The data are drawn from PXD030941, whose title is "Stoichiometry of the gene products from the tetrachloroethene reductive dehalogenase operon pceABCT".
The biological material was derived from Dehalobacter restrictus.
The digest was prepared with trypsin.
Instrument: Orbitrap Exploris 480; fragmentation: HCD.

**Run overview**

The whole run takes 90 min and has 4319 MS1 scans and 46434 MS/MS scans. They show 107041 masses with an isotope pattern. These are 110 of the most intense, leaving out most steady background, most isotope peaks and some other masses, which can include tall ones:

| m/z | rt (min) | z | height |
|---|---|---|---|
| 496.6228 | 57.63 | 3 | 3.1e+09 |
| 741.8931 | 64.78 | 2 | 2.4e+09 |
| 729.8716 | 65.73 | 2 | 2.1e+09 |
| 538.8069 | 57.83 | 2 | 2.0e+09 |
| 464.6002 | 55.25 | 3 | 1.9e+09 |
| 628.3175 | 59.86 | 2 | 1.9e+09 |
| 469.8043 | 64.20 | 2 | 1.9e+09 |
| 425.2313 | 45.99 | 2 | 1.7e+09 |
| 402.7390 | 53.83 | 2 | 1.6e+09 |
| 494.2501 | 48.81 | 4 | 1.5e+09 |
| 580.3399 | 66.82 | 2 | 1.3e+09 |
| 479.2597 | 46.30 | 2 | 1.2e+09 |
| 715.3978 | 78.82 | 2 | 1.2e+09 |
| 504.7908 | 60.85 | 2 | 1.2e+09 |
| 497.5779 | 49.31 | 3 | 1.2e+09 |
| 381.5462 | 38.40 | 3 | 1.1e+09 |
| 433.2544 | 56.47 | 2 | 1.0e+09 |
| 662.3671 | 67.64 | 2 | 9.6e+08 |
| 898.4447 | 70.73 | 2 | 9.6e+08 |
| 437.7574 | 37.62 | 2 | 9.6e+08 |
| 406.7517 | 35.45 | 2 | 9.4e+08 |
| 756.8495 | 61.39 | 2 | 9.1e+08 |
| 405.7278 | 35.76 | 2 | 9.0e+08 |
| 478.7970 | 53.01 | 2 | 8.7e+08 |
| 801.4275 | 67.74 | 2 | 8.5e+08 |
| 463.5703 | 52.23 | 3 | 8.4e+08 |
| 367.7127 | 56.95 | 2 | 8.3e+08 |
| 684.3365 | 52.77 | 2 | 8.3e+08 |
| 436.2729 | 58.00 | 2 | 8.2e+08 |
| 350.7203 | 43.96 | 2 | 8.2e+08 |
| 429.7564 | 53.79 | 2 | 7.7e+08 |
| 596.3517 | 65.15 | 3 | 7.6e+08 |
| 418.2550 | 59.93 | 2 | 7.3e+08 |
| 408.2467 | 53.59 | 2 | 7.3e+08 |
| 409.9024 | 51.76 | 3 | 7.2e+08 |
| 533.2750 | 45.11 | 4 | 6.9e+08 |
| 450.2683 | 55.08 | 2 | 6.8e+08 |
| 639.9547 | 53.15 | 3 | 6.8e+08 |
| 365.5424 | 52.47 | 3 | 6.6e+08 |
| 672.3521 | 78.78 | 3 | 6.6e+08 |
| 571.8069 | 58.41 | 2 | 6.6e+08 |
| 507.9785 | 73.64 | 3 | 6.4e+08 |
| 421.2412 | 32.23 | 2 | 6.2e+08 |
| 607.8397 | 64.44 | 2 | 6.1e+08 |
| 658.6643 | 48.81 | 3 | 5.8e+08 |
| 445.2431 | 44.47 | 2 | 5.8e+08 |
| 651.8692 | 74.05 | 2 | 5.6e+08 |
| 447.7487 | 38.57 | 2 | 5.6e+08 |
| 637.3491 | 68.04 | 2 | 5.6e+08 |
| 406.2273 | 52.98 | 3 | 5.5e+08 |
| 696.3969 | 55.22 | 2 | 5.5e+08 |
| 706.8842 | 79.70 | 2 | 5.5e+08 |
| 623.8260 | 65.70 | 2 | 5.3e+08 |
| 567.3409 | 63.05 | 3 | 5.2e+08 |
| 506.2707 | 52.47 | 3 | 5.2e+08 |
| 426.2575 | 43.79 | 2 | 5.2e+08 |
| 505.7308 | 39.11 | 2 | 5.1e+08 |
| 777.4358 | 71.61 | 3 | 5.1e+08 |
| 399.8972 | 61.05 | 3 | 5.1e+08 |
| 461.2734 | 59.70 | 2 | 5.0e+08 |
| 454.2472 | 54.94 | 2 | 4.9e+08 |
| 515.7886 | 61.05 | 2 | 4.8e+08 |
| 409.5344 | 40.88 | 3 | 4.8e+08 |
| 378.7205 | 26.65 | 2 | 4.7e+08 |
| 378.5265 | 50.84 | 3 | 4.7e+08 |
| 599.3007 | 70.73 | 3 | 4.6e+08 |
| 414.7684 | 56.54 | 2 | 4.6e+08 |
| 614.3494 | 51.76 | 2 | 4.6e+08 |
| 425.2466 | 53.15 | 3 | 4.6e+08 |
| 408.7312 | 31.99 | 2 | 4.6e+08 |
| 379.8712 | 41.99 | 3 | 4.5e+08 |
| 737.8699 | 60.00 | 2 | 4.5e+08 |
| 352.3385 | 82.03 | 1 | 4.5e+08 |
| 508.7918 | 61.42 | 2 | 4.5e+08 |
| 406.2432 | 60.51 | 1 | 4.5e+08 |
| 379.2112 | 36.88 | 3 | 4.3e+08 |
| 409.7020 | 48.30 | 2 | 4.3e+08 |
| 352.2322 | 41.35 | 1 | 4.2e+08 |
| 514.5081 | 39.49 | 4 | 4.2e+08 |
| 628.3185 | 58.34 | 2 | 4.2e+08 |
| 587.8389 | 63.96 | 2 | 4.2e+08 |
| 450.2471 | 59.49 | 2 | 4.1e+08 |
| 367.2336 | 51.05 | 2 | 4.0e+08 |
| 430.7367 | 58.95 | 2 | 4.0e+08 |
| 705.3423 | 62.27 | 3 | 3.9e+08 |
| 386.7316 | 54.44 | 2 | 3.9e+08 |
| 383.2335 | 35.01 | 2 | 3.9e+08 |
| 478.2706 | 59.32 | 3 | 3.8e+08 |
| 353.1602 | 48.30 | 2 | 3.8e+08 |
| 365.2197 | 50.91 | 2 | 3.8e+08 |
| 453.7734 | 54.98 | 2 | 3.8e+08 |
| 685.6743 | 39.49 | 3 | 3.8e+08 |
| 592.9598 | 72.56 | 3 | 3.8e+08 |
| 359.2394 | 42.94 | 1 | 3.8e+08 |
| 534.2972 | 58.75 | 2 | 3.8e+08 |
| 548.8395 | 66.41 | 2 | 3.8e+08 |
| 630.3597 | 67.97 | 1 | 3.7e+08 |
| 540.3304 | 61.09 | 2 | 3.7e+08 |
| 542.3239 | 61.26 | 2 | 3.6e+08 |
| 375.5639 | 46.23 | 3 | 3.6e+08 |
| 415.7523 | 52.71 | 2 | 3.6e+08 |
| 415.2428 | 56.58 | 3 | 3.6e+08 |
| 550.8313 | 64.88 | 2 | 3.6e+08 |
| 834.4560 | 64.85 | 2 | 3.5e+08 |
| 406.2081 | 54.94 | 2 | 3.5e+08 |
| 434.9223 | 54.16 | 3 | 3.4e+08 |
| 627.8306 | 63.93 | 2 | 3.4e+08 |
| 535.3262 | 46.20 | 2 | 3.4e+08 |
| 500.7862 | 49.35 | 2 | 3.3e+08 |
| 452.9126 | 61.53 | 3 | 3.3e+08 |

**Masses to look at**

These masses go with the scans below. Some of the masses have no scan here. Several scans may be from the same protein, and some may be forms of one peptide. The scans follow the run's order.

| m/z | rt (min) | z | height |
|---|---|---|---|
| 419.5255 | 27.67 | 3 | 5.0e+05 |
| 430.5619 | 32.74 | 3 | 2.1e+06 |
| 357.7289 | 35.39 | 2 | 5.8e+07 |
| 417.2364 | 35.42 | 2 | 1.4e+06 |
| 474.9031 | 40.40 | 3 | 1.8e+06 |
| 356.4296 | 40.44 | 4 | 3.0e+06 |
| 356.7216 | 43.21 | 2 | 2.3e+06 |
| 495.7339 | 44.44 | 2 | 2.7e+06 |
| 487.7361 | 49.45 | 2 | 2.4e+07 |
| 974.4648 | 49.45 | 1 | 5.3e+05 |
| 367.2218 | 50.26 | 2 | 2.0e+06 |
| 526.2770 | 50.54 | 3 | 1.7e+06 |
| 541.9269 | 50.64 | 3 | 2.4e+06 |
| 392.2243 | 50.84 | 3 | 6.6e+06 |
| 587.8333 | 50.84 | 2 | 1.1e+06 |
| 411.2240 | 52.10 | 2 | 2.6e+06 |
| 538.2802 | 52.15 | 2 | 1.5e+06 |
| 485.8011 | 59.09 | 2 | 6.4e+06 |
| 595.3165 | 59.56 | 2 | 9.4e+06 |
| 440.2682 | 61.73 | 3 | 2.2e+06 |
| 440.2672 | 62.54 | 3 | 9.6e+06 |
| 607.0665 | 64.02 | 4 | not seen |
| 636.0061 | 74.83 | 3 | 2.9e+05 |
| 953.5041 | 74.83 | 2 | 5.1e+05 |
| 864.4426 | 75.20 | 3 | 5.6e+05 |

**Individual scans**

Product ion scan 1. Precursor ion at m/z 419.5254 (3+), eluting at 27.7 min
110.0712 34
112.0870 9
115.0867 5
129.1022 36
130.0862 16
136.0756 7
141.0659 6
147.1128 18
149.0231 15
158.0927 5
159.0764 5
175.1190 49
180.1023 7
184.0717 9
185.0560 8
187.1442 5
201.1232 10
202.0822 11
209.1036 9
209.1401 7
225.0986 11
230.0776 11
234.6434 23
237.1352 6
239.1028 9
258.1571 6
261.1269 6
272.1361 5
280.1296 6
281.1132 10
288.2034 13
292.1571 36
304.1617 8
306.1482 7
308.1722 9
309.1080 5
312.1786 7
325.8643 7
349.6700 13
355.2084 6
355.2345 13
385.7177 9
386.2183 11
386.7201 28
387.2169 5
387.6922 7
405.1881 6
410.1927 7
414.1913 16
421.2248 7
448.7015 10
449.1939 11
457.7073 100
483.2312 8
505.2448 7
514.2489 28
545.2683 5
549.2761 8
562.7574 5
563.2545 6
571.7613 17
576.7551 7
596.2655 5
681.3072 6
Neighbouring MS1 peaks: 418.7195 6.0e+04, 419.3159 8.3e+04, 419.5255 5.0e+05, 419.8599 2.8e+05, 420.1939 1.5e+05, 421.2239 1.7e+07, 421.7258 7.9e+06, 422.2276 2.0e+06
Assigned peaks: 175.1190 [y1], 312.1786 [y2], 234.6434 [y3^2], 292.1571 [y4^2], 349.6700 [y5^2], 414.1913 [y6^2], 457.7073 [y7^2], 514.2489 [y8^2], 571.7613 [y9^2], 230.0776 [b2], 158.0927 [y1-17], 681.3072 [y5-17], 405.1881 [y6-18^2], 448.7015 [y7-18^2], 449.1939 [y7-17^2], 505.2448 [y8-18^2], 562.7574 [y9-18^2], 563.2545 [y9-17^2], 202.0822 [a2], 201.1232 [int(LS)], 272.1361 [int(DR)], 110.0712 [immonium H], 112.0870 [immonium R-17]
Top candidate: NDLSEDDRHR - 99%

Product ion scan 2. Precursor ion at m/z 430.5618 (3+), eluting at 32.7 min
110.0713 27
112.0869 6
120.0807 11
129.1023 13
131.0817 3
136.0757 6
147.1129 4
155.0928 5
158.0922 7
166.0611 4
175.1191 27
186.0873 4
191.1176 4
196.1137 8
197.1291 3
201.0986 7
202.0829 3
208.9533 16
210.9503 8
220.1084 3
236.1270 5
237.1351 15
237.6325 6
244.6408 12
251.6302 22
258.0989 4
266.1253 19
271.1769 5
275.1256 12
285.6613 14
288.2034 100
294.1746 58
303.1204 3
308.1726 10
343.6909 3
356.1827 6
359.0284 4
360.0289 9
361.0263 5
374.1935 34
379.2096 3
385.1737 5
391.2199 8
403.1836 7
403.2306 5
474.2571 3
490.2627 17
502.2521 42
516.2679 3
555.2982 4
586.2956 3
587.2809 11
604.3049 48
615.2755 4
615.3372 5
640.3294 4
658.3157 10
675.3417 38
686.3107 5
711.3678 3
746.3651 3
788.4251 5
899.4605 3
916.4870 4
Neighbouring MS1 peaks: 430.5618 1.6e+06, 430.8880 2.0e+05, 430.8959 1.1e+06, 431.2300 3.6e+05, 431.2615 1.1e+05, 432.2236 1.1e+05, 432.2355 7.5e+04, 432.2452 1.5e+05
Assigned peaks: 175.1191 [y1], 288.2034 [y2], 403.2306 [y3], 490.2627 [y4], 604.3049 [y5], 675.3417 [y6], 788.4251 [y7], 916.4870 [y8], 237.1351 [b2], 374.1935 [b3], 502.2521 [b4], 251.6302 [b4^2], 615.3372 [b5], 308.1726 [b5^2], 343.6909 [b6^2], 158.0922 [y1-17], 271.1769 [y2-17], 586.2956 [y5-18], 587.2809 [y5-17], 658.3157 [y6-17], 899.4605 [y8-17], 356.1827 [b3-18], 474.2571 [a4], 186.0873 [int(AN)], 202.0829 [int(NS)], 266.1253 [int(HQ)], 275.1256 [int(HH)], 379.2096 [int(HQI)], 403.1836 [int(HHQ)], 516.2679 [int(HHQI)], 110.0713 [immonium H], 112.0869 [immonium R-17]
Top candidate: VHHQIANSDLR - 99%

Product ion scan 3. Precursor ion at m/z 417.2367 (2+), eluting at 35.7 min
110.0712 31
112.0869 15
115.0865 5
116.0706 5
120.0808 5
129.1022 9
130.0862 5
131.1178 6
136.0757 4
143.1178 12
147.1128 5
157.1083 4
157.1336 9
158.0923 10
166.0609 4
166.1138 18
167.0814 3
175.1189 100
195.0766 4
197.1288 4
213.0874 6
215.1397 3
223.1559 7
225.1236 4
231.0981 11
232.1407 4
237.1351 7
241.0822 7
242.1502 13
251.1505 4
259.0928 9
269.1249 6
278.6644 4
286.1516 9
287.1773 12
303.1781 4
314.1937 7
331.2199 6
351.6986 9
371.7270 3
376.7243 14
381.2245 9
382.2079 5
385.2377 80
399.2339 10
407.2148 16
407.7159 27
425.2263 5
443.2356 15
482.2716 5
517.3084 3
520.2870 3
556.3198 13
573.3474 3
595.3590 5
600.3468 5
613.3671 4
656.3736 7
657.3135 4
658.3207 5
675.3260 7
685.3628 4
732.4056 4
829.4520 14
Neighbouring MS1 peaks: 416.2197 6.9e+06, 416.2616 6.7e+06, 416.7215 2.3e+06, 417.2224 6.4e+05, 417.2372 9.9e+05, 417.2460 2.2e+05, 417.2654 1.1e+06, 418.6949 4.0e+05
Assigned peaks: none made
Top candidate: unidentified

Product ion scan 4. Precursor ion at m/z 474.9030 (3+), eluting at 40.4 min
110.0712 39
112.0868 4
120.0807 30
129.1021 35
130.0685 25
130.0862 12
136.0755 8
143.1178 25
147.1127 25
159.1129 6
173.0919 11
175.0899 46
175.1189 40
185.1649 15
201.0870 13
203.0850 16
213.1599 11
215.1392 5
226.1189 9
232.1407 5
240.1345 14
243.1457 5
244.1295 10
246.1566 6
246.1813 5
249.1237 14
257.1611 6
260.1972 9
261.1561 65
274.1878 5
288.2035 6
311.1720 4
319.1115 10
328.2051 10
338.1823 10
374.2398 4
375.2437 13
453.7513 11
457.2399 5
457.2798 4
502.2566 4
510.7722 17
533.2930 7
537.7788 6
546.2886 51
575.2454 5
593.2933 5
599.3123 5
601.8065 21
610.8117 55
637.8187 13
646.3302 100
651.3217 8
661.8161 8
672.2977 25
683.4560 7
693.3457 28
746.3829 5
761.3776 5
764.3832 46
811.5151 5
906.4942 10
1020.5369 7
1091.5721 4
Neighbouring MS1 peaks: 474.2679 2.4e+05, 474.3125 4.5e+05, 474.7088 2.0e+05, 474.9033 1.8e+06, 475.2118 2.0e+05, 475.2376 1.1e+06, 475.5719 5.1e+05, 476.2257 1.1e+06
Assigned peaks: 175.1189 [y1], 338.1823 [y2], 693.3457 [y5], 764.3832 [y6], 906.4942 [y7], 453.7513 [y7^2], 1020.5369 [y8], 510.7722 [y8^2], 1091.5721 [y9], 610.8117 [y10^2], 646.3302 [y11^2], 203.0850 [b2], 502.2566 [y8-17^2], 537.7788 [y9-17^2], 601.8065 [y10-18^2], 637.8187 [y11-17^2], 175.0899 [a2], 173.0919 [int(AE-28)], 201.0870 [int(AE)], 257.1611 [int(NK[Methyl])], 457.2399 [int(EANK[Methyl])], 110.0712 [immonium H], 112.0868 [immonium R-17], 120.0807 [immonium F], 136.0755 [immonium Y]
Top candidate: MAEANK[Methyl]AFAHYR - 90%

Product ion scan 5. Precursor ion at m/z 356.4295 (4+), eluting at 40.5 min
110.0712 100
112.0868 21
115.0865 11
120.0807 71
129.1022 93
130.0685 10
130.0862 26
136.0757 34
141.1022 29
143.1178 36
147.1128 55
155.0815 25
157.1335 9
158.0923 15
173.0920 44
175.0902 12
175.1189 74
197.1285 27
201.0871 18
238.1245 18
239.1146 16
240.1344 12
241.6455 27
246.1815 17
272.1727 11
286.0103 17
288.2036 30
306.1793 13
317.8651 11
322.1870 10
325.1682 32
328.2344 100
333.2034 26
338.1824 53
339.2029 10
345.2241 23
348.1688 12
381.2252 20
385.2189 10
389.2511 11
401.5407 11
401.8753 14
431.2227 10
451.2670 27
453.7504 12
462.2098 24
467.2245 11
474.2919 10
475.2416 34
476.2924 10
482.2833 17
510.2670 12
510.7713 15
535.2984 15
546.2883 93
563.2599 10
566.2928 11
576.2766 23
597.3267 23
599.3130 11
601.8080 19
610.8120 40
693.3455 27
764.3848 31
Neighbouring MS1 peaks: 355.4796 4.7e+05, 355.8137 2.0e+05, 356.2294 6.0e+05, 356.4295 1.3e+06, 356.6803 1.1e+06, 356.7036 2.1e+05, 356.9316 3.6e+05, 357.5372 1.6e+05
The same neutral mass as scan 4, at another charge and at about the same time. Recurring here: that scan's y1, y2, y5, y6, y7^2, y8^2 and y10^2.
Assigned peaks: 175.1189 [y1], 338.1824 [y2], 475.2416 [y3], 238.1245 [y3^2], 693.3455 [y5], 764.3848 [y6], 453.7504 [y7^2], 510.7713 [y8^2], 610.8120 [y10^2], 431.2227 [y11^3], 158.0923 [y1-17], 601.8080 [y10-18^2], 175.0902 [a2], 110.0712 [immonium H], 112.0868 [immonium R-17], 120.0807 [immonium F], 136.0757 [immonium Y]
Top candidate: MAEANK[Methyl]AFAHYR - 85%; else MAE[Methyl]ANKAFAHYR - 5%
These differ only in where the modification sits.

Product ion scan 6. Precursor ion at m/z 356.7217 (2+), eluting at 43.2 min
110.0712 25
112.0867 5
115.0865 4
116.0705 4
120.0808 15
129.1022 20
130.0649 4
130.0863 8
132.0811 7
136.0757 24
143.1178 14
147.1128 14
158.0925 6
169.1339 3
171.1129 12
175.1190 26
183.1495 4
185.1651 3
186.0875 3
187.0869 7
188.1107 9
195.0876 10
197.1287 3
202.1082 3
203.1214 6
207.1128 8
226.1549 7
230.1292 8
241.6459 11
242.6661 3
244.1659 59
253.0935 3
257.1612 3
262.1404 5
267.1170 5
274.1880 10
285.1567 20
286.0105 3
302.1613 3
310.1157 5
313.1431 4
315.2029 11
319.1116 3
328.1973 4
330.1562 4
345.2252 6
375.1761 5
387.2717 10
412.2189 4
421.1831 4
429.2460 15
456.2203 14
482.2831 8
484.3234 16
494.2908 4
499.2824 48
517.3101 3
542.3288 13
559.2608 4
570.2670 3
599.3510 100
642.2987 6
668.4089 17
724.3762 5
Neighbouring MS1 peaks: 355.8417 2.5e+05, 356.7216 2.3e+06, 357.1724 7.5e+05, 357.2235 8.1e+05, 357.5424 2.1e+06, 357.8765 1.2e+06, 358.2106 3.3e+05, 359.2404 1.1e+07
Assigned peaks: 147.1128 [y1], 244.1659 [y2], 315.2029 [y3], 429.2460 [y4], 542.3288 [y5], 599.3510 [y6], 171.1129 [b2], 129.1022 [y1-18], 130.0863 [y1-17], 226.1549 [y2-18], 412.2189 [y4-17], 143.1178 [a2], 285.1567 [int(GIN)]
Top candidate: IGINAPK - 95%

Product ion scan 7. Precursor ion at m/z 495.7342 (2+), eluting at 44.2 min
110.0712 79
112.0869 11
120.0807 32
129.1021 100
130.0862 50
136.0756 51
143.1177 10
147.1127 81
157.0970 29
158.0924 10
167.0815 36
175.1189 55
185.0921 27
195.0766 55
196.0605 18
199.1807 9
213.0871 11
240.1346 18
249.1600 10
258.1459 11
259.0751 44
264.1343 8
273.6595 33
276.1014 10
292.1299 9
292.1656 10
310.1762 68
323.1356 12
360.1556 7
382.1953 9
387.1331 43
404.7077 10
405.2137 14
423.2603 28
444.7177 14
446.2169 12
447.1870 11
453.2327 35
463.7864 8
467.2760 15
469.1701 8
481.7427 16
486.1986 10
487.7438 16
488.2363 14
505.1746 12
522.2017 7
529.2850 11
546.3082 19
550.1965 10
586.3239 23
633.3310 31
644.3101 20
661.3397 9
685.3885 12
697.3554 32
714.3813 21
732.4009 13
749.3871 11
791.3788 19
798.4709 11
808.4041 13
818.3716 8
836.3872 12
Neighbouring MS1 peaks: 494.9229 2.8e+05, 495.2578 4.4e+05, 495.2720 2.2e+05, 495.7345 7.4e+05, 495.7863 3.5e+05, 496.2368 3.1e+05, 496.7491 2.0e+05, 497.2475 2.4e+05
Assigned peaks: 147.1127 [y1], 310.1762 [y2], 423.2603 [y3], 586.3239 [y4], 714.3813 [y5], 129.1021 [y1-18], 130.0862 [y1-17], 292.1656 [y2-18], 697.3554 [y5-17], 213.0871 [b2-64], 259.0751 [b2-18], 387.1331 [b3-18], 550.1965 [b4-18], 405.2137 [int(QYL)], 136.0756 [immonium Y]
Top candidate: EM[Oxidation]QYLYK - 99%

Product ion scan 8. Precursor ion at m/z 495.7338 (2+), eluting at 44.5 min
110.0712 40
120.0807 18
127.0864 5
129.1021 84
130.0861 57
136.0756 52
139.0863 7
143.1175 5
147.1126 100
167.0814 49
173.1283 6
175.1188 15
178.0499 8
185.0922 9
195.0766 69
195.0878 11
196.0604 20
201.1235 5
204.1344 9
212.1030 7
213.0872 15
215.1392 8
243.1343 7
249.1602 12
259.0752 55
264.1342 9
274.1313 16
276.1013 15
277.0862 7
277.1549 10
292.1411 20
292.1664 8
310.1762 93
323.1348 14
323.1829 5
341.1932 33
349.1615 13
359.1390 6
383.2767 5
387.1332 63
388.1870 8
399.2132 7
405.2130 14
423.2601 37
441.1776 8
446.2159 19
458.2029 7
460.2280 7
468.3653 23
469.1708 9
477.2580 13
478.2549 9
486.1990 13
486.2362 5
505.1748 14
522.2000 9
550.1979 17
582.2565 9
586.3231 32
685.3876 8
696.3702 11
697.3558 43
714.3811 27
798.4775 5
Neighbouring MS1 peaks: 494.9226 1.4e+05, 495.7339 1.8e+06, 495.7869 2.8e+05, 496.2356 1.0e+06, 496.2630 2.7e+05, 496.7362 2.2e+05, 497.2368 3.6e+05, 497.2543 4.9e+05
Same precursor as scan 7 and at about the same time. Recurring here: scan 7's y1, y2, y3, y4 and y5.
Assigned peaks: 147.1126 [y1], 310.1762 [y2], 423.2601 [y3], 586.3231 [y4], 714.3811 [y5], 277.0862 [b2], 129.1021 [y1-18], 130.0861 [y1-17], 292.1664 [y2-18], 697.3558 [y5-17], 213.0872 [b2-64], 259.0752 [b2-18], 387.1332 [b3-18], 550.1979 [b4-18], 249.1602 [int(YL-28)], 276.1013 [int(M[Oxidation]Q)], 277.1549 [int(YL)], 405.2130 [int(QYL)], 136.0756 [immonium Y]
Top candidate: EM[Oxidation]QYLYK - 99%

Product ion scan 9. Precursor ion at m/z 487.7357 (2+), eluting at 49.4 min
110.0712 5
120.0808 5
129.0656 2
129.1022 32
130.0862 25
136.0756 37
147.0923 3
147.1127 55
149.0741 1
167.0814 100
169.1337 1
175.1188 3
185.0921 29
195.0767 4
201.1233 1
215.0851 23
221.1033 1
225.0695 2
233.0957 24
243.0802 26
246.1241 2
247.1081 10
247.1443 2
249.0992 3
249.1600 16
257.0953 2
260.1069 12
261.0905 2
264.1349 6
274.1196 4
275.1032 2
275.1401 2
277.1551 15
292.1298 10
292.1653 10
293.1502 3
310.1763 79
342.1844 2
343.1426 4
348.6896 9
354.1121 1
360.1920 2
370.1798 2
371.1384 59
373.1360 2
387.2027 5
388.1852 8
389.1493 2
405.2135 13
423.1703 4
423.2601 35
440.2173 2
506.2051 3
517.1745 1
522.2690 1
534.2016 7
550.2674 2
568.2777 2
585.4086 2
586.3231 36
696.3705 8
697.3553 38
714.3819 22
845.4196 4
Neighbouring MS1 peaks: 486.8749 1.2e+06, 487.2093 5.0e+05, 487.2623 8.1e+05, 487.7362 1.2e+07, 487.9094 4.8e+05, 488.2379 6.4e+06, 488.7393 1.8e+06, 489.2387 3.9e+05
Against scan 8, this peptide measures about 16.00 Da lighter. Recurring here: scan 8's y1, y2, y3, y4 and y5. Moved by the same mass: scan 8's b2 to 261.0905.
Assigned peaks: 147.1127 [y1], 310.1763 [y2], 423.2601 [y3], 586.3231 [y4], 714.3819 [y5], 845.4196 [y6], 261.0905 [b2], 389.1493 [b3], 129.1022 [y1-18], 130.0862 [y1-17], 292.1653 [y2-18], 293.1502 [y2-17], 697.3553 [y5-17], 243.0802 [b2-18], 371.1384 [b3-18], 534.2016 [b4-18], 233.0957 [a2], 249.1600 [int(YL-28)], 260.1069 [int(MQ)], 264.1349 [int(QY-28)], 277.1551 [int(YL)], 292.1298 [int(QY)], 405.2135 [int(QYL)], 423.1703 [int(MQY)], 440.2173 [int(YLY)], 568.2777 [int(QYLY)], 136.0756 [immonium Y]
Top candidate: EMQYLYK - 99%

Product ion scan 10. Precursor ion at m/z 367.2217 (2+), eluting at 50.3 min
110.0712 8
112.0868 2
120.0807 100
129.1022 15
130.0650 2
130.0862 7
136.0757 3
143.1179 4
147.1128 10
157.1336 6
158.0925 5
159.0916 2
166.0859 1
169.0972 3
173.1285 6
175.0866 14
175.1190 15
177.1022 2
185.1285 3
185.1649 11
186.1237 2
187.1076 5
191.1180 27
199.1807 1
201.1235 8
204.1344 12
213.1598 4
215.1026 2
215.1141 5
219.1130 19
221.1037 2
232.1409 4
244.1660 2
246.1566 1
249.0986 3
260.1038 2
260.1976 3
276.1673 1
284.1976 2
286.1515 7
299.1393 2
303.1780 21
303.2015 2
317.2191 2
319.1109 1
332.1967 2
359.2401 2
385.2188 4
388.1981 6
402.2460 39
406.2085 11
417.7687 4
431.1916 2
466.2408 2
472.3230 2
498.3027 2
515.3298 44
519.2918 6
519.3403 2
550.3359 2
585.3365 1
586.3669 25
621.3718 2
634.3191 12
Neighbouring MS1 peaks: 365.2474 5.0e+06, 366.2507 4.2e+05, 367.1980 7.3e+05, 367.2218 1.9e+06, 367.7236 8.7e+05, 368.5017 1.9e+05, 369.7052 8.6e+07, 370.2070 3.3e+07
Assigned peaks: 175.1190 [y1], 232.1409 [y2], 303.1780 [y3], 402.2460 [y4], 515.3298 [y5], 586.3669 [y6], 219.1130 [b2], 332.1967 [b3], 158.0925 [y1-17], 215.1141 [y2-17], 286.1515 [y3-17], 385.2188 [y4-17], 498.3027 [y5-17], 191.1180 [a2], 157.1336 [int(AI-28)], 185.1285 [int(AI)], 185.1649 [int(IV-28)], 213.1598 [int(IV)], 284.1976 [int(AIV)], 112.0868 [immonium R-17], 120.0807 [immonium F]
Top candidate: FAIVAGR - 95%

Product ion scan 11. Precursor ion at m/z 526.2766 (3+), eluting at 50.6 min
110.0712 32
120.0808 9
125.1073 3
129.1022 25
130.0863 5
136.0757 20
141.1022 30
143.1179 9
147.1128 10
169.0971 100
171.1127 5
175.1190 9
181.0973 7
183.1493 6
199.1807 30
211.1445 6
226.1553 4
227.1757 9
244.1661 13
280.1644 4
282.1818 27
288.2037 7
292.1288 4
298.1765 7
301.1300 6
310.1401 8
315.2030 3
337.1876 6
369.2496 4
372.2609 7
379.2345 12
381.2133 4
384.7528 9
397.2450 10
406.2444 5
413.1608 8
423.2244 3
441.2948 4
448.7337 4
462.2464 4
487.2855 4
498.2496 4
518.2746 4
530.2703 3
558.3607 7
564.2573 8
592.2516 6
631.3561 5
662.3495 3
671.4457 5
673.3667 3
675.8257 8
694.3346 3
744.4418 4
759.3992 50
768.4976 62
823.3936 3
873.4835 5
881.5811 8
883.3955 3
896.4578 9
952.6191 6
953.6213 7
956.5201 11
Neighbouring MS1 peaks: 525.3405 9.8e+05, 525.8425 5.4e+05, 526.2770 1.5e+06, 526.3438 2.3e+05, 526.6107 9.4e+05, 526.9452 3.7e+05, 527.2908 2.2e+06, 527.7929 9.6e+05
Assigned peaks: 175.1190 [y1], 288.2037 [y2], 662.3495 [y6], 759.3992 [y7], 896.4578 [y8], 448.7337 [y8^2], 530.2703 [y9^2], 675.8257 [y12^2], 227.1757 [b2], 199.1807 [a2], 292.1288 [int(AGY)], 110.0712 [immonium H], 136.0757 [immonium Y]
Top candidate: LIAGYYHPTSGEIR - 99%

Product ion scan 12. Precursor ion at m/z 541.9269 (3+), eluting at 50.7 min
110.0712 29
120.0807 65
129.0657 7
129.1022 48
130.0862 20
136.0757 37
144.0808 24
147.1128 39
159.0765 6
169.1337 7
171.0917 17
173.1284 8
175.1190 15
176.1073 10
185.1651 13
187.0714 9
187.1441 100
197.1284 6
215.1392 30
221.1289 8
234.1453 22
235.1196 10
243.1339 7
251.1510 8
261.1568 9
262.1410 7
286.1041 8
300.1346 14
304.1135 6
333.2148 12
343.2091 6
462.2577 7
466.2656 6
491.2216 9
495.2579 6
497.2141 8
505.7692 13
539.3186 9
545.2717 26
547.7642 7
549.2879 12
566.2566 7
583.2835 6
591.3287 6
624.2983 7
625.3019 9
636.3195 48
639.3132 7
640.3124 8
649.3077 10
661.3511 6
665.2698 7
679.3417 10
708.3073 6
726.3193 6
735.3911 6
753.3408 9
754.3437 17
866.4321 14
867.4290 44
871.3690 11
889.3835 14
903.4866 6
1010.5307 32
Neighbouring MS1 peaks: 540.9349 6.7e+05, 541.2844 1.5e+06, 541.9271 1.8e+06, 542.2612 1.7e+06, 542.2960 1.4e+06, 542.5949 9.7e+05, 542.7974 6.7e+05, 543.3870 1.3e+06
Assigned peaks: 147.1128 [y1], 234.1453 [y2], 333.2148 [y3], 462.2577 [y4], 549.2879 [y5], 636.3195 [y6], 735.3911 [y7], 649.3077 [y11^2], 129.0657 [b2], 726.3193 [b7], 889.3835 [b8], 129.1022 [y1-18], 130.0862 [y1-17], 708.3073 [b7-18], 871.3690 [b8-18], 286.1041 [int(SSE-18)], 304.1135 [int(SSE)], 497.2141 [int(PHFD)], 110.0712 [immonium H], 120.0807 [immonium F], 136.0757 [immonium Y]
Top candidate: GATPHFDYVSSEVSK - 99%

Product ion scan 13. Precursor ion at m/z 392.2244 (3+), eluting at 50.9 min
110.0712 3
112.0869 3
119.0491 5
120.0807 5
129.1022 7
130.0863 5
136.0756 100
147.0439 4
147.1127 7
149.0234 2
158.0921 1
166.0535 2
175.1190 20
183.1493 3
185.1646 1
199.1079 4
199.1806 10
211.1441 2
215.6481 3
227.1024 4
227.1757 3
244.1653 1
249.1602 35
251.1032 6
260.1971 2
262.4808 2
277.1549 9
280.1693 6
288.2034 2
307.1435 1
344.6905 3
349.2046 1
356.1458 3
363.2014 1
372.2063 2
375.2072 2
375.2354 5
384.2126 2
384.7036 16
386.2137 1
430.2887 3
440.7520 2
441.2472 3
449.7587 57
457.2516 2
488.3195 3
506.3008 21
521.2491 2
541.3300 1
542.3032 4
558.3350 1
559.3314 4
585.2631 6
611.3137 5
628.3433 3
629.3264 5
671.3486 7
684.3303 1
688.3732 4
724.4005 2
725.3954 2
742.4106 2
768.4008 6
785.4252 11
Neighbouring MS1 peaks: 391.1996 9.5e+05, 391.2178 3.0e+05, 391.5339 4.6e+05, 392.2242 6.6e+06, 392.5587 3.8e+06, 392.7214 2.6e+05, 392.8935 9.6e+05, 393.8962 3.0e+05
Assigned peaks: 175.1190 [y1], 430.2887 [y3], 215.6481 [y3^2], 559.3314 [y4], 280.1693 [y4^2], 688.3732 [y5], 344.6905 [y5^2], 785.4252 [y6], 262.4808 [y6^3], 449.7587 [y7^2], 506.3008 [y8^2], 277.1549 [b2], 158.0921 [y1-17], 542.3032 [y4-17], 671.3486 [y5-17], 768.4008 [y6-17], 384.2126 [y6-18^2], 384.7036 [y6-17^2], 440.7520 [y7-18^2], 441.2472 [y7-17^2], 249.1602 [a2], 183.1493 [int(LP-28)], 199.1079 [int(PE-28)], 199.1806 [int(LL-28)], 211.1441 [int(LP)], 227.1024 [int(PE)], 227.1757 [int(LL)], 356.1458 [int(PEE)], 611.3137 [int(PEEVR)], 112.0869 [immonium R-17], 136.0756 [immonium Y]
Top candidate: YLLPEEVRR - 99%

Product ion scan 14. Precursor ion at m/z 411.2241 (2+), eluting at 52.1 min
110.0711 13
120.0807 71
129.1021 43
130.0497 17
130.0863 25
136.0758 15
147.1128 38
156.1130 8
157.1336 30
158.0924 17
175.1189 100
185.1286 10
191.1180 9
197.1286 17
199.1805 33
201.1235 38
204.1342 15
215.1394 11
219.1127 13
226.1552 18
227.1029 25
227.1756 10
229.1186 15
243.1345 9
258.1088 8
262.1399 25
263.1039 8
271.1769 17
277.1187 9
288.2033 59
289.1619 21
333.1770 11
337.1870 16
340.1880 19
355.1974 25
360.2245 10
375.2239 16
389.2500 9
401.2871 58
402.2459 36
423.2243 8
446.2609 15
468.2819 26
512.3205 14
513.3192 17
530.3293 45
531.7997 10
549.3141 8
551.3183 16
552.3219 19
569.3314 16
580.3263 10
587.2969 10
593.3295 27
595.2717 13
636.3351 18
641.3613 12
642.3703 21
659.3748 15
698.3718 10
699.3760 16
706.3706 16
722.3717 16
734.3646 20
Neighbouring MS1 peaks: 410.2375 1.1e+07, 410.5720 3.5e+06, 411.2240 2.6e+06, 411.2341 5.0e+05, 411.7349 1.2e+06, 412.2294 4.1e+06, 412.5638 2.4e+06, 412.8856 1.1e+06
Assigned peaks: 147.1128 [y1], 262.1399 [y2], 375.2239 [y3], 446.2609 [y4], 593.3295 [y5], 722.3717 [y6], 229.1186 [b2], 129.1021 [y1-18], 130.0863 [y1-17], 201.1235 [a2], 120.0807 [immonium F]
Top candidate: VEFALDK - 95%
Likely co-fragmented peptide: KPELTEELIR/3 at m/z 409.90, with 175.1189 [y1], 226.1552 [b2], 288.2033 [y2], 355.1974 [b3], 401.2871 [y3], 468.2819 [b4], 530.3293 [y4], 569.3314 [b5], 659.3748 [y5], 698.3718 [b6]

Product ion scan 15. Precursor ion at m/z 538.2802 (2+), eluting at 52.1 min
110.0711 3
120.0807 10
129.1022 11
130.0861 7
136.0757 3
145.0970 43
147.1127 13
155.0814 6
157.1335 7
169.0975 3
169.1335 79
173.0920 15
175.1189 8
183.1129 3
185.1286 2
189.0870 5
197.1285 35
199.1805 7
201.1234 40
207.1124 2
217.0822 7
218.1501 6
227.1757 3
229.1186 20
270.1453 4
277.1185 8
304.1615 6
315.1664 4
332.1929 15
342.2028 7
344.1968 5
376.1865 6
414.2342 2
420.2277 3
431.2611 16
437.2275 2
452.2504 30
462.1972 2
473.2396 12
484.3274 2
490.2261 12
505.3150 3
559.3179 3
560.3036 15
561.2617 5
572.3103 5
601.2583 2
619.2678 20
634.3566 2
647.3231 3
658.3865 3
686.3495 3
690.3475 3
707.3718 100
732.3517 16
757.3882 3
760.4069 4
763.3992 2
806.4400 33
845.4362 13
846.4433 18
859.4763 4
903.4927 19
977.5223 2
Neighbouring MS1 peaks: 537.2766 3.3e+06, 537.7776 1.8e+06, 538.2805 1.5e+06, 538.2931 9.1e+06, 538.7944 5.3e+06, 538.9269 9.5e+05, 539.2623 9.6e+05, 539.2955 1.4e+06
Assigned peaks: 147.1127 [y1], 647.3231 [y5], 760.4069 [y6], 859.4763 [y7], 217.0822 [b2], 129.1022 [y1-18], 130.0861 [y1-17], 189.0870 [a2]
Top candidate: SEVLEEIEK - 65%
Likely co-fragmented peptide: TAPVFEVNAK/2 at m/z 538.29, with 173.0920 [b2], 218.1501 [y2], 270.1453 [b3], 332.1929 [y3], 431.2611 [y4], 560.3036 [y5], 707.3718 [y6], 806.4400 [y7], 903.4927 [y8]

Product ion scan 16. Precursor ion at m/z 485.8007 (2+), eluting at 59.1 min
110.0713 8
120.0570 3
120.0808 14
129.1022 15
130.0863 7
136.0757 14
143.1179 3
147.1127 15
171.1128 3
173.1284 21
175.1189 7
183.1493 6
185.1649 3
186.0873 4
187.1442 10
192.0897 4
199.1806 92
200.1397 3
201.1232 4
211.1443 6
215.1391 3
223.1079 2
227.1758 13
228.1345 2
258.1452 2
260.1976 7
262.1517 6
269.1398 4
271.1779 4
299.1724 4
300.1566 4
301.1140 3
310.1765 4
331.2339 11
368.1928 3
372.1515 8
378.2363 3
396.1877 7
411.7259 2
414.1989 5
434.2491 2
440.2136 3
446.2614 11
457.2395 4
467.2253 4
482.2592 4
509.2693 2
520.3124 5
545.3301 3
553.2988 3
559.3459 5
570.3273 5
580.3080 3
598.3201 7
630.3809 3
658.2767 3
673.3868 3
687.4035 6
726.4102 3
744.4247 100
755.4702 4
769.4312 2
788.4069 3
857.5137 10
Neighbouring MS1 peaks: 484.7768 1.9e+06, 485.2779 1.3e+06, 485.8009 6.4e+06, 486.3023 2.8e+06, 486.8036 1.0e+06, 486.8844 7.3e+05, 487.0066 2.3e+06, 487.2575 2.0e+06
Assigned peaks: 147.1127 [y1], 260.1976 [y2], 331.2339 [y3], 446.2614 [y4], 559.3459 [y5], 630.3809 [y6], 687.4035 [y7], 744.4247 [y8], 857.5137 [y9], 227.1758 [b2], 129.1022 [y1-18], 130.0863 [y1-17], 726.4102 [y8-18], 199.1806 [a2], 143.1179 [int(IG-28)], 171.1128 [int(IG)], 186.0873 [int(GGA)], 228.1345 [int(IGG)], 299.1724 [int(IGGA)], 300.1566 [int(ALD)]
Top candidate: LIGGALDALK - 99%

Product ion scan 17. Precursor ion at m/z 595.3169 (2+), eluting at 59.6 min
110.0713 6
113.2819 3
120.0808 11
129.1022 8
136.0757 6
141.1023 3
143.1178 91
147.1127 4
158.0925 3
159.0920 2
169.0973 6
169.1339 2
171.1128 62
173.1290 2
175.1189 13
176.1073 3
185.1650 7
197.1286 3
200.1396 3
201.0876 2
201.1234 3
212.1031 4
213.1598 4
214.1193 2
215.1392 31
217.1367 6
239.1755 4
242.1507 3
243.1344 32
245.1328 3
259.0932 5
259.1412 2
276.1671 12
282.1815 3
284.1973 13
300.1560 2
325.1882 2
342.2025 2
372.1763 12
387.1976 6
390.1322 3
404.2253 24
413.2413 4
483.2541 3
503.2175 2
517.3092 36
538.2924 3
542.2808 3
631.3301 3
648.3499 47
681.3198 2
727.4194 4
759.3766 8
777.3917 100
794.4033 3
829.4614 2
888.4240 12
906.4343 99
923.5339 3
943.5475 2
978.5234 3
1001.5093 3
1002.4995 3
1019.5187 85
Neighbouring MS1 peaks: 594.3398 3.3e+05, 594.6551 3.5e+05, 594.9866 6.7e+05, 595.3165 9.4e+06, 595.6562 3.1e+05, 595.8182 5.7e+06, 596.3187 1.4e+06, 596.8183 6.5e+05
Assigned peaks: 175.1189 [y1], 276.1671 [y2], 404.2253 [y3], 517.3092 [y4], 648.3499 [y5], 777.3917 [y6], 906.4343 [y7], 1019.5187 [y8], 171.1128 [b2], 284.1973 [b3], 413.2413 [b4], 542.2808 [b5], 158.0925 [y1-17], 259.1412 [y2-17], 387.1976 [y3-17], 759.3766 [y6-18], 888.4240 [y7-18], 1001.5093 [y8-18], 1002.4995 [y8-17], 143.1178 [a2], 185.1650 [int(VL-28)], 213.1598 [int(VL)], 215.1392 [int(LE-28)], 217.1367 [int(ML-28)], 242.1507 [int(LQ)], 243.1344 [int(LE)], 245.1328 [int(ML)], 259.0932 [int(EE)], 342.2025 [int(VLE)], 372.1763 [int(LEE)], 390.1322 [int(EEM)], 503.2175 [int(LEEM)]
Top candidate: AVLEEMLQTR - 99%

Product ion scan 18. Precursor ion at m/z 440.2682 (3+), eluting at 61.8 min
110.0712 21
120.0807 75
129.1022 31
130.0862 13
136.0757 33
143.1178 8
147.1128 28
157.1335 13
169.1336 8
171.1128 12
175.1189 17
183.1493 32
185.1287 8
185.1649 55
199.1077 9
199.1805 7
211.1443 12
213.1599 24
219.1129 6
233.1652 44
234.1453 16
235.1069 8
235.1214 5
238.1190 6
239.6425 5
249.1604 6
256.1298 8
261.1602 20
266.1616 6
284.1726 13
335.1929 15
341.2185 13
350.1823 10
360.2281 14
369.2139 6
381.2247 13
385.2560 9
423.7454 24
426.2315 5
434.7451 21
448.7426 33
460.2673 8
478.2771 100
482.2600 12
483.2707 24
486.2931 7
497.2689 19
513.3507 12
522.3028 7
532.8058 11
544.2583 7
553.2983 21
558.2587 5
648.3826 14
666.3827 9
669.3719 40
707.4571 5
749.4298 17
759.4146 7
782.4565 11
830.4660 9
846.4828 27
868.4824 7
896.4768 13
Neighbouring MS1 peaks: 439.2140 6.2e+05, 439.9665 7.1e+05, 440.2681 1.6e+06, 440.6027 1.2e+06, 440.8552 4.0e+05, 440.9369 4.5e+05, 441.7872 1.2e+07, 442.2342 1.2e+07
Assigned peaks: 147.1128 [y1], 284.1726 [y2], 381.2247 [y3], 478.2771 [y4], 239.6425 [y4^2], 648.3826 [y6], 749.4298 [y7], 846.4828 [y8], 423.7454 [y8^2], 213.1599 [b2], 360.2281 [b3], 129.1022 [y1-18], 130.0862 [y1-17], 266.1616 [y2-18], 460.2673 [y4-18], 185.1649 [a2], 143.1178 [int(GI-28)], 171.1128 [int(GI)], 183.1493 [int(IP-28)], 199.1077 [int(PT)], 211.1443 [int(IP)], 233.1652 [int(LF-28)], 238.1190 [int(PTG-18)], 256.1298 [int(PTG)], 261.1602 [int(LF)], 369.2139 [int(IPTG)], 110.0712 [immonium H], 120.0807 [immonium F]
Top candidate: VLFIPTGIPPHK - 99%

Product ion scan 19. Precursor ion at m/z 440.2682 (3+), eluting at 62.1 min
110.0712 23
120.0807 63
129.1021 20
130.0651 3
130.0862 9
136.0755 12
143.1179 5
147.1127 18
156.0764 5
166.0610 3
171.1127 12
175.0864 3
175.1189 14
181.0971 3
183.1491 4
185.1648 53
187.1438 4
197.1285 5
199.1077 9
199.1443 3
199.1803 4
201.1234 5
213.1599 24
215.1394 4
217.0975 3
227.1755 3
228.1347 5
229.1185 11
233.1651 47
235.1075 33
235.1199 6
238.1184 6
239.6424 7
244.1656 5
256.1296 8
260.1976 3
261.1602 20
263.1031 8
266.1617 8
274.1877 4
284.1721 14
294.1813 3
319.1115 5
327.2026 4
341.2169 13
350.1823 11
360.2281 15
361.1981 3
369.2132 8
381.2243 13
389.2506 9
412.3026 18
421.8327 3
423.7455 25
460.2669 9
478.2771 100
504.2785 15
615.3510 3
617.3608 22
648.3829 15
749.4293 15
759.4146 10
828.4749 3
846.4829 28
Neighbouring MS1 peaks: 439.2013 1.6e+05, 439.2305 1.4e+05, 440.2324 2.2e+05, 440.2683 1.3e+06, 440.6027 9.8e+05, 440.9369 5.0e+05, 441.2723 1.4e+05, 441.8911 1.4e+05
Same precursor as scan 18 and at about the same time. Shared peaks include scan 18's y2, y3, y4, y4^2, y6, y7, y8 and y8^2.
Assigned peaks: 147.1127 [y1], 284.1721 [y2], 381.2243 [y3], 478.2771 [y4], 239.6424 [y4^2], 648.3829 [y6], 749.4293 [y7], 846.4829 [y8], 423.7455 [y8^2], 213.1599 [b2], 360.2281 [b3], 129.1021 [y1-18], 130.0862 [y1-17], 266.1617 [y2-18], 460.2669 [y4-18], 828.4749 [y8-18], 185.1648 [a2], 143.1179 [int(GI-28)], 171.1127 [int(GI)], 181.0971 [int(PT-18)], 199.1077 [int(PT)], 233.1651 [int(LF-28)], 235.1199 [int(PH)], 238.1184 [int(PTG-18)], 256.1296 [int(PTG)], 261.1602 [int(LF)], 369.2132 [int(IPTG)], 110.0712 [immonium H], 120.0807 [immonium F]
Top candidate: VLFIPTGIPPHK - 99%

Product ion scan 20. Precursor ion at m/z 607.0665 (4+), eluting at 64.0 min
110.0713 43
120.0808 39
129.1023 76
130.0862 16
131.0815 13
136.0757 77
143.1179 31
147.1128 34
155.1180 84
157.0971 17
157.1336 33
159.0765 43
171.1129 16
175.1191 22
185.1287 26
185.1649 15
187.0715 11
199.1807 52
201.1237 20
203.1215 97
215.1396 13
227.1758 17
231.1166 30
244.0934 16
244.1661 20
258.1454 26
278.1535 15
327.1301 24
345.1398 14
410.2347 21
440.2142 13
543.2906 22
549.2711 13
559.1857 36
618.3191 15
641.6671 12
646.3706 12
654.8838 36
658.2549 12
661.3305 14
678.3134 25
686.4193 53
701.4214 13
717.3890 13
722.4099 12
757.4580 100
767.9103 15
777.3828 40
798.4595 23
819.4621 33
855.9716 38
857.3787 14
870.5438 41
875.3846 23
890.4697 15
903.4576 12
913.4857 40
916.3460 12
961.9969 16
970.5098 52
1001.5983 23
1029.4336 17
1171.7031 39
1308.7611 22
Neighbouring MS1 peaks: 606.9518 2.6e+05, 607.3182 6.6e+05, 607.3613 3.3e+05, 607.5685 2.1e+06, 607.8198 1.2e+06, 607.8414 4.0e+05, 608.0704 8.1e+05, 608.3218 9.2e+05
Assigned peaks: 175.1191 [y1], 618.3191 [y6], 717.3890 [y7], 767.9103 [y14^2], 171.1129 [b2], 143.1179 [a2], 110.0713 [immonium H], 120.0808 [immonium F], 136.0757 [immonium Y]
Top candidate: IGIMGGTFNPIHYGHLVAAETAR - 90%
Likely co-fragmented peptide: DAGTIAGLEVLR/2 at m/z 607.84, with 187.0715 [b2], 244.0934 [b3], 345.1398 [b4], 686.4193 [y6], 757.4580 [y7], 870.5438 [y8]

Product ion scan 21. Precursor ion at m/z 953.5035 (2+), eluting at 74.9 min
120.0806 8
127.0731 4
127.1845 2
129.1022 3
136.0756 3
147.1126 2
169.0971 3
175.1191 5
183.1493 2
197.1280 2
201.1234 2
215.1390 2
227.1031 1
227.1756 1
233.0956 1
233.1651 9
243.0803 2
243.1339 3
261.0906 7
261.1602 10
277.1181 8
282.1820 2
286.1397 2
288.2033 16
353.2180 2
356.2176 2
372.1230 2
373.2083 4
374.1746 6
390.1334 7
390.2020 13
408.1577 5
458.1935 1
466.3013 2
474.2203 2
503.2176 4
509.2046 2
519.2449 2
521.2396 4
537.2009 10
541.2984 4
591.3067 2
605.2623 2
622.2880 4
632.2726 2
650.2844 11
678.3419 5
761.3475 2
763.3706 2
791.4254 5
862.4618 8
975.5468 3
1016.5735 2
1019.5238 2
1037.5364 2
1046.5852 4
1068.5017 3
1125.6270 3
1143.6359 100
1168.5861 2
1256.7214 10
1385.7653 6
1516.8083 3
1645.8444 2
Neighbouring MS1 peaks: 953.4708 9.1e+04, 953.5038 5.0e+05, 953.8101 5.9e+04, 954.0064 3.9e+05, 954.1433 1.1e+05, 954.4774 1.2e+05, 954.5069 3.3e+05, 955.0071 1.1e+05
Assigned peaks: 175.1191 [y1], 288.2033 [y2], 591.3067 [y5], 678.3419 [y6], 791.4254 [y7], 862.4618 [y8], 975.5468 [y9], 1046.5852 [y10], 1143.6359 [y11], 1256.7214 [y12], 1385.7653 [y13], 1516.8083 [y14], 1645.8444 [y15], 261.1602 [b2], 390.2020 [b3], 521.2396 [b4], 650.2844 [b5], 763.3706 [b6], 1125.6270 [y11-18], 632.2726 [b5-18], 233.1651 [a2], 622.2880 [a5], 169.0971 [int(PA)], 201.1234 [int(IS)], 215.1390 [int(EI-28)], 233.0956 [int(EM-28)], 243.0803 [int(EM-18)], 243.1339 [int(EI)], 261.0906 [int(EM)], 277.1181 [int(FE)], 282.1820 [int(IPA)], 353.2180 [int(PALA)], 372.1230 [int(EME-18)], 374.1746 [int(MEI)], 390.1334 [int(EME)], 408.1577 [int(FEM)], 466.3013 [int(PALAI)], 503.2176 [int(EMEI)], 537.2009 [int(FEME)], 120.0806 [immonium F]
Top candidate: IFEMEIPALAISSTDIR - 99%

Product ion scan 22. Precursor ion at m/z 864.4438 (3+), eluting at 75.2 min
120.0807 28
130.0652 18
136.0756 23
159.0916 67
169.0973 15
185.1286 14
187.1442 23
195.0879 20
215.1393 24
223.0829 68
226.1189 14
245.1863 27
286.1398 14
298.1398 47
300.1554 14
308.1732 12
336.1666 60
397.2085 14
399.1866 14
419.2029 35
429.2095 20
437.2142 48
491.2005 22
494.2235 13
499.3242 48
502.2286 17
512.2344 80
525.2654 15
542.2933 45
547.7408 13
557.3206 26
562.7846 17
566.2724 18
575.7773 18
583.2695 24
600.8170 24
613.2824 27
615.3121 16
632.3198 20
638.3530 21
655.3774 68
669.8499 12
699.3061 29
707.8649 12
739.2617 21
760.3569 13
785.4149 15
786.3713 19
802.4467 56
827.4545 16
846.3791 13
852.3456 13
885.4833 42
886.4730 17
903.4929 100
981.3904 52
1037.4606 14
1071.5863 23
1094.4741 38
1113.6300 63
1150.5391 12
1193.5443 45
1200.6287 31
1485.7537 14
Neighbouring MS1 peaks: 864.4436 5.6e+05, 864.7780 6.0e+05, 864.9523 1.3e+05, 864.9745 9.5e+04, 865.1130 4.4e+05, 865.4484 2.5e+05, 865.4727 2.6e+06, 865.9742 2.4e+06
Assigned peaks: 499.3242 [y5], 1113.6300 [y11], 557.3206 [y11^2], 195.0879 [b2], 739.2617 [b7], 852.3456 [b8], 981.3904 [b9], 491.2005 [b9^2], 1094.4741 [b10], 547.7408 [b10^2], 1193.5443 [b11], 226.1189 [int(PGA)], 502.2286 [int(PGAFE)], 615.3121 [int(PGAFEI)], 120.0807 [immonium F], 159.0916 [immonium W]
Top candidate: HGADEDNIELVWVPGAFEIPLAAK - 90%

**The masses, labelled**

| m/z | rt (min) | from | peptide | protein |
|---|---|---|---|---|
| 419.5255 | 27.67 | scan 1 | NDLSEDDRHR | ATP-binding cassette domain-containing protein (A0A857DPJ3) |
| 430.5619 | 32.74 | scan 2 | VHHQIANSDLR | nadD |
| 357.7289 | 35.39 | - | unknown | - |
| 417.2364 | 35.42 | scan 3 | unknown | - |
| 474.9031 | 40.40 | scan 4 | MAEANK[Methyl]AFAHYR | - |
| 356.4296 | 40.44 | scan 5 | MAEANK[Methyl]AFAHYR (site uncertain) | - |
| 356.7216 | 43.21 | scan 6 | IGINAPK | csrA |
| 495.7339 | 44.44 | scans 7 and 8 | EM[Oxidation]QYLYK | - |
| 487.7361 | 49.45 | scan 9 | EMQYLYK | - |
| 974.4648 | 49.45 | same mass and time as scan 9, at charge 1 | EMQYLYK | - |
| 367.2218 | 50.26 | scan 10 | FAIVAGR | ribH |
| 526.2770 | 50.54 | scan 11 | LIAGYYHPTSGEIR | ATP-binding cassette domain-containing protein (A0A857DPJ3) |
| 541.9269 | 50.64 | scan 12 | GATPHFDYVSSEVSK | ribH |
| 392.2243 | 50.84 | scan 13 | YLLPEEVRR | nadD |
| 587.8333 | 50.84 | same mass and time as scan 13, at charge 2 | YLLPEEVRR | nadD |
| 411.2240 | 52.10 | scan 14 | VEFALDK | nadD |
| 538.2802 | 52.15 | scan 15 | SEVLEEIEK (uncertain) | csrA, if the peptide is right |
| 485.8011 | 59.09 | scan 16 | LIGGALDALK | ribH |
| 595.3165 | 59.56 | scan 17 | AVLEEMLQTR | csrA |
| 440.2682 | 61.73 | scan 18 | VLFIPTGIPPHK | nadD |
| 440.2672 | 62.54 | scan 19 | VLFIPTGIPPHK | nadD |
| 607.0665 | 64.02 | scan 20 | IGIMGGTFNPIHYGHLVAAETAR | nadD |
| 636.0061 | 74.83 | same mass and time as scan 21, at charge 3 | IFEMEIPALAISSTDIR | nadD |
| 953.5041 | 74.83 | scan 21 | IFEMEIPALAISSTDIR | nadD |
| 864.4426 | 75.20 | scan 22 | HGADEDNIELVWVPGAFEIPLAAK | ribH |

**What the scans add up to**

- Scans 1 and 11: 2 peptides of ATP-binding cassette domain-containing protein (GQ588_03945, A0A857DPJ3). These scans cover residues 25-38 and 233-242 of its 277 residues.
- Scans 2, 13, 14, 18, 19, 20 and 21: 6 peptides of Probable nicotinate-nucleotide adenylyltransferase (nadD, A0A857DGV1). These scans cover residues 15-67, 167-183 and 194-202 of its 213 residues.
- Scans 6 and 17: 2 peptides of Translational regulator CsrA (csrA, A0A857DLH5). These scans cover residues 32-38 and 71-80 of its 87 residues. Scan 15 may belong here too.
- Scans 10, 12, 16 and 22: 4 peptides of 6,7-dimethyl-8-ribityllumazine synthase (ribH, A0A857DJX9). These scans cover residues 15-21, 30-39, 41-64 and 84-98 of its 154 residues.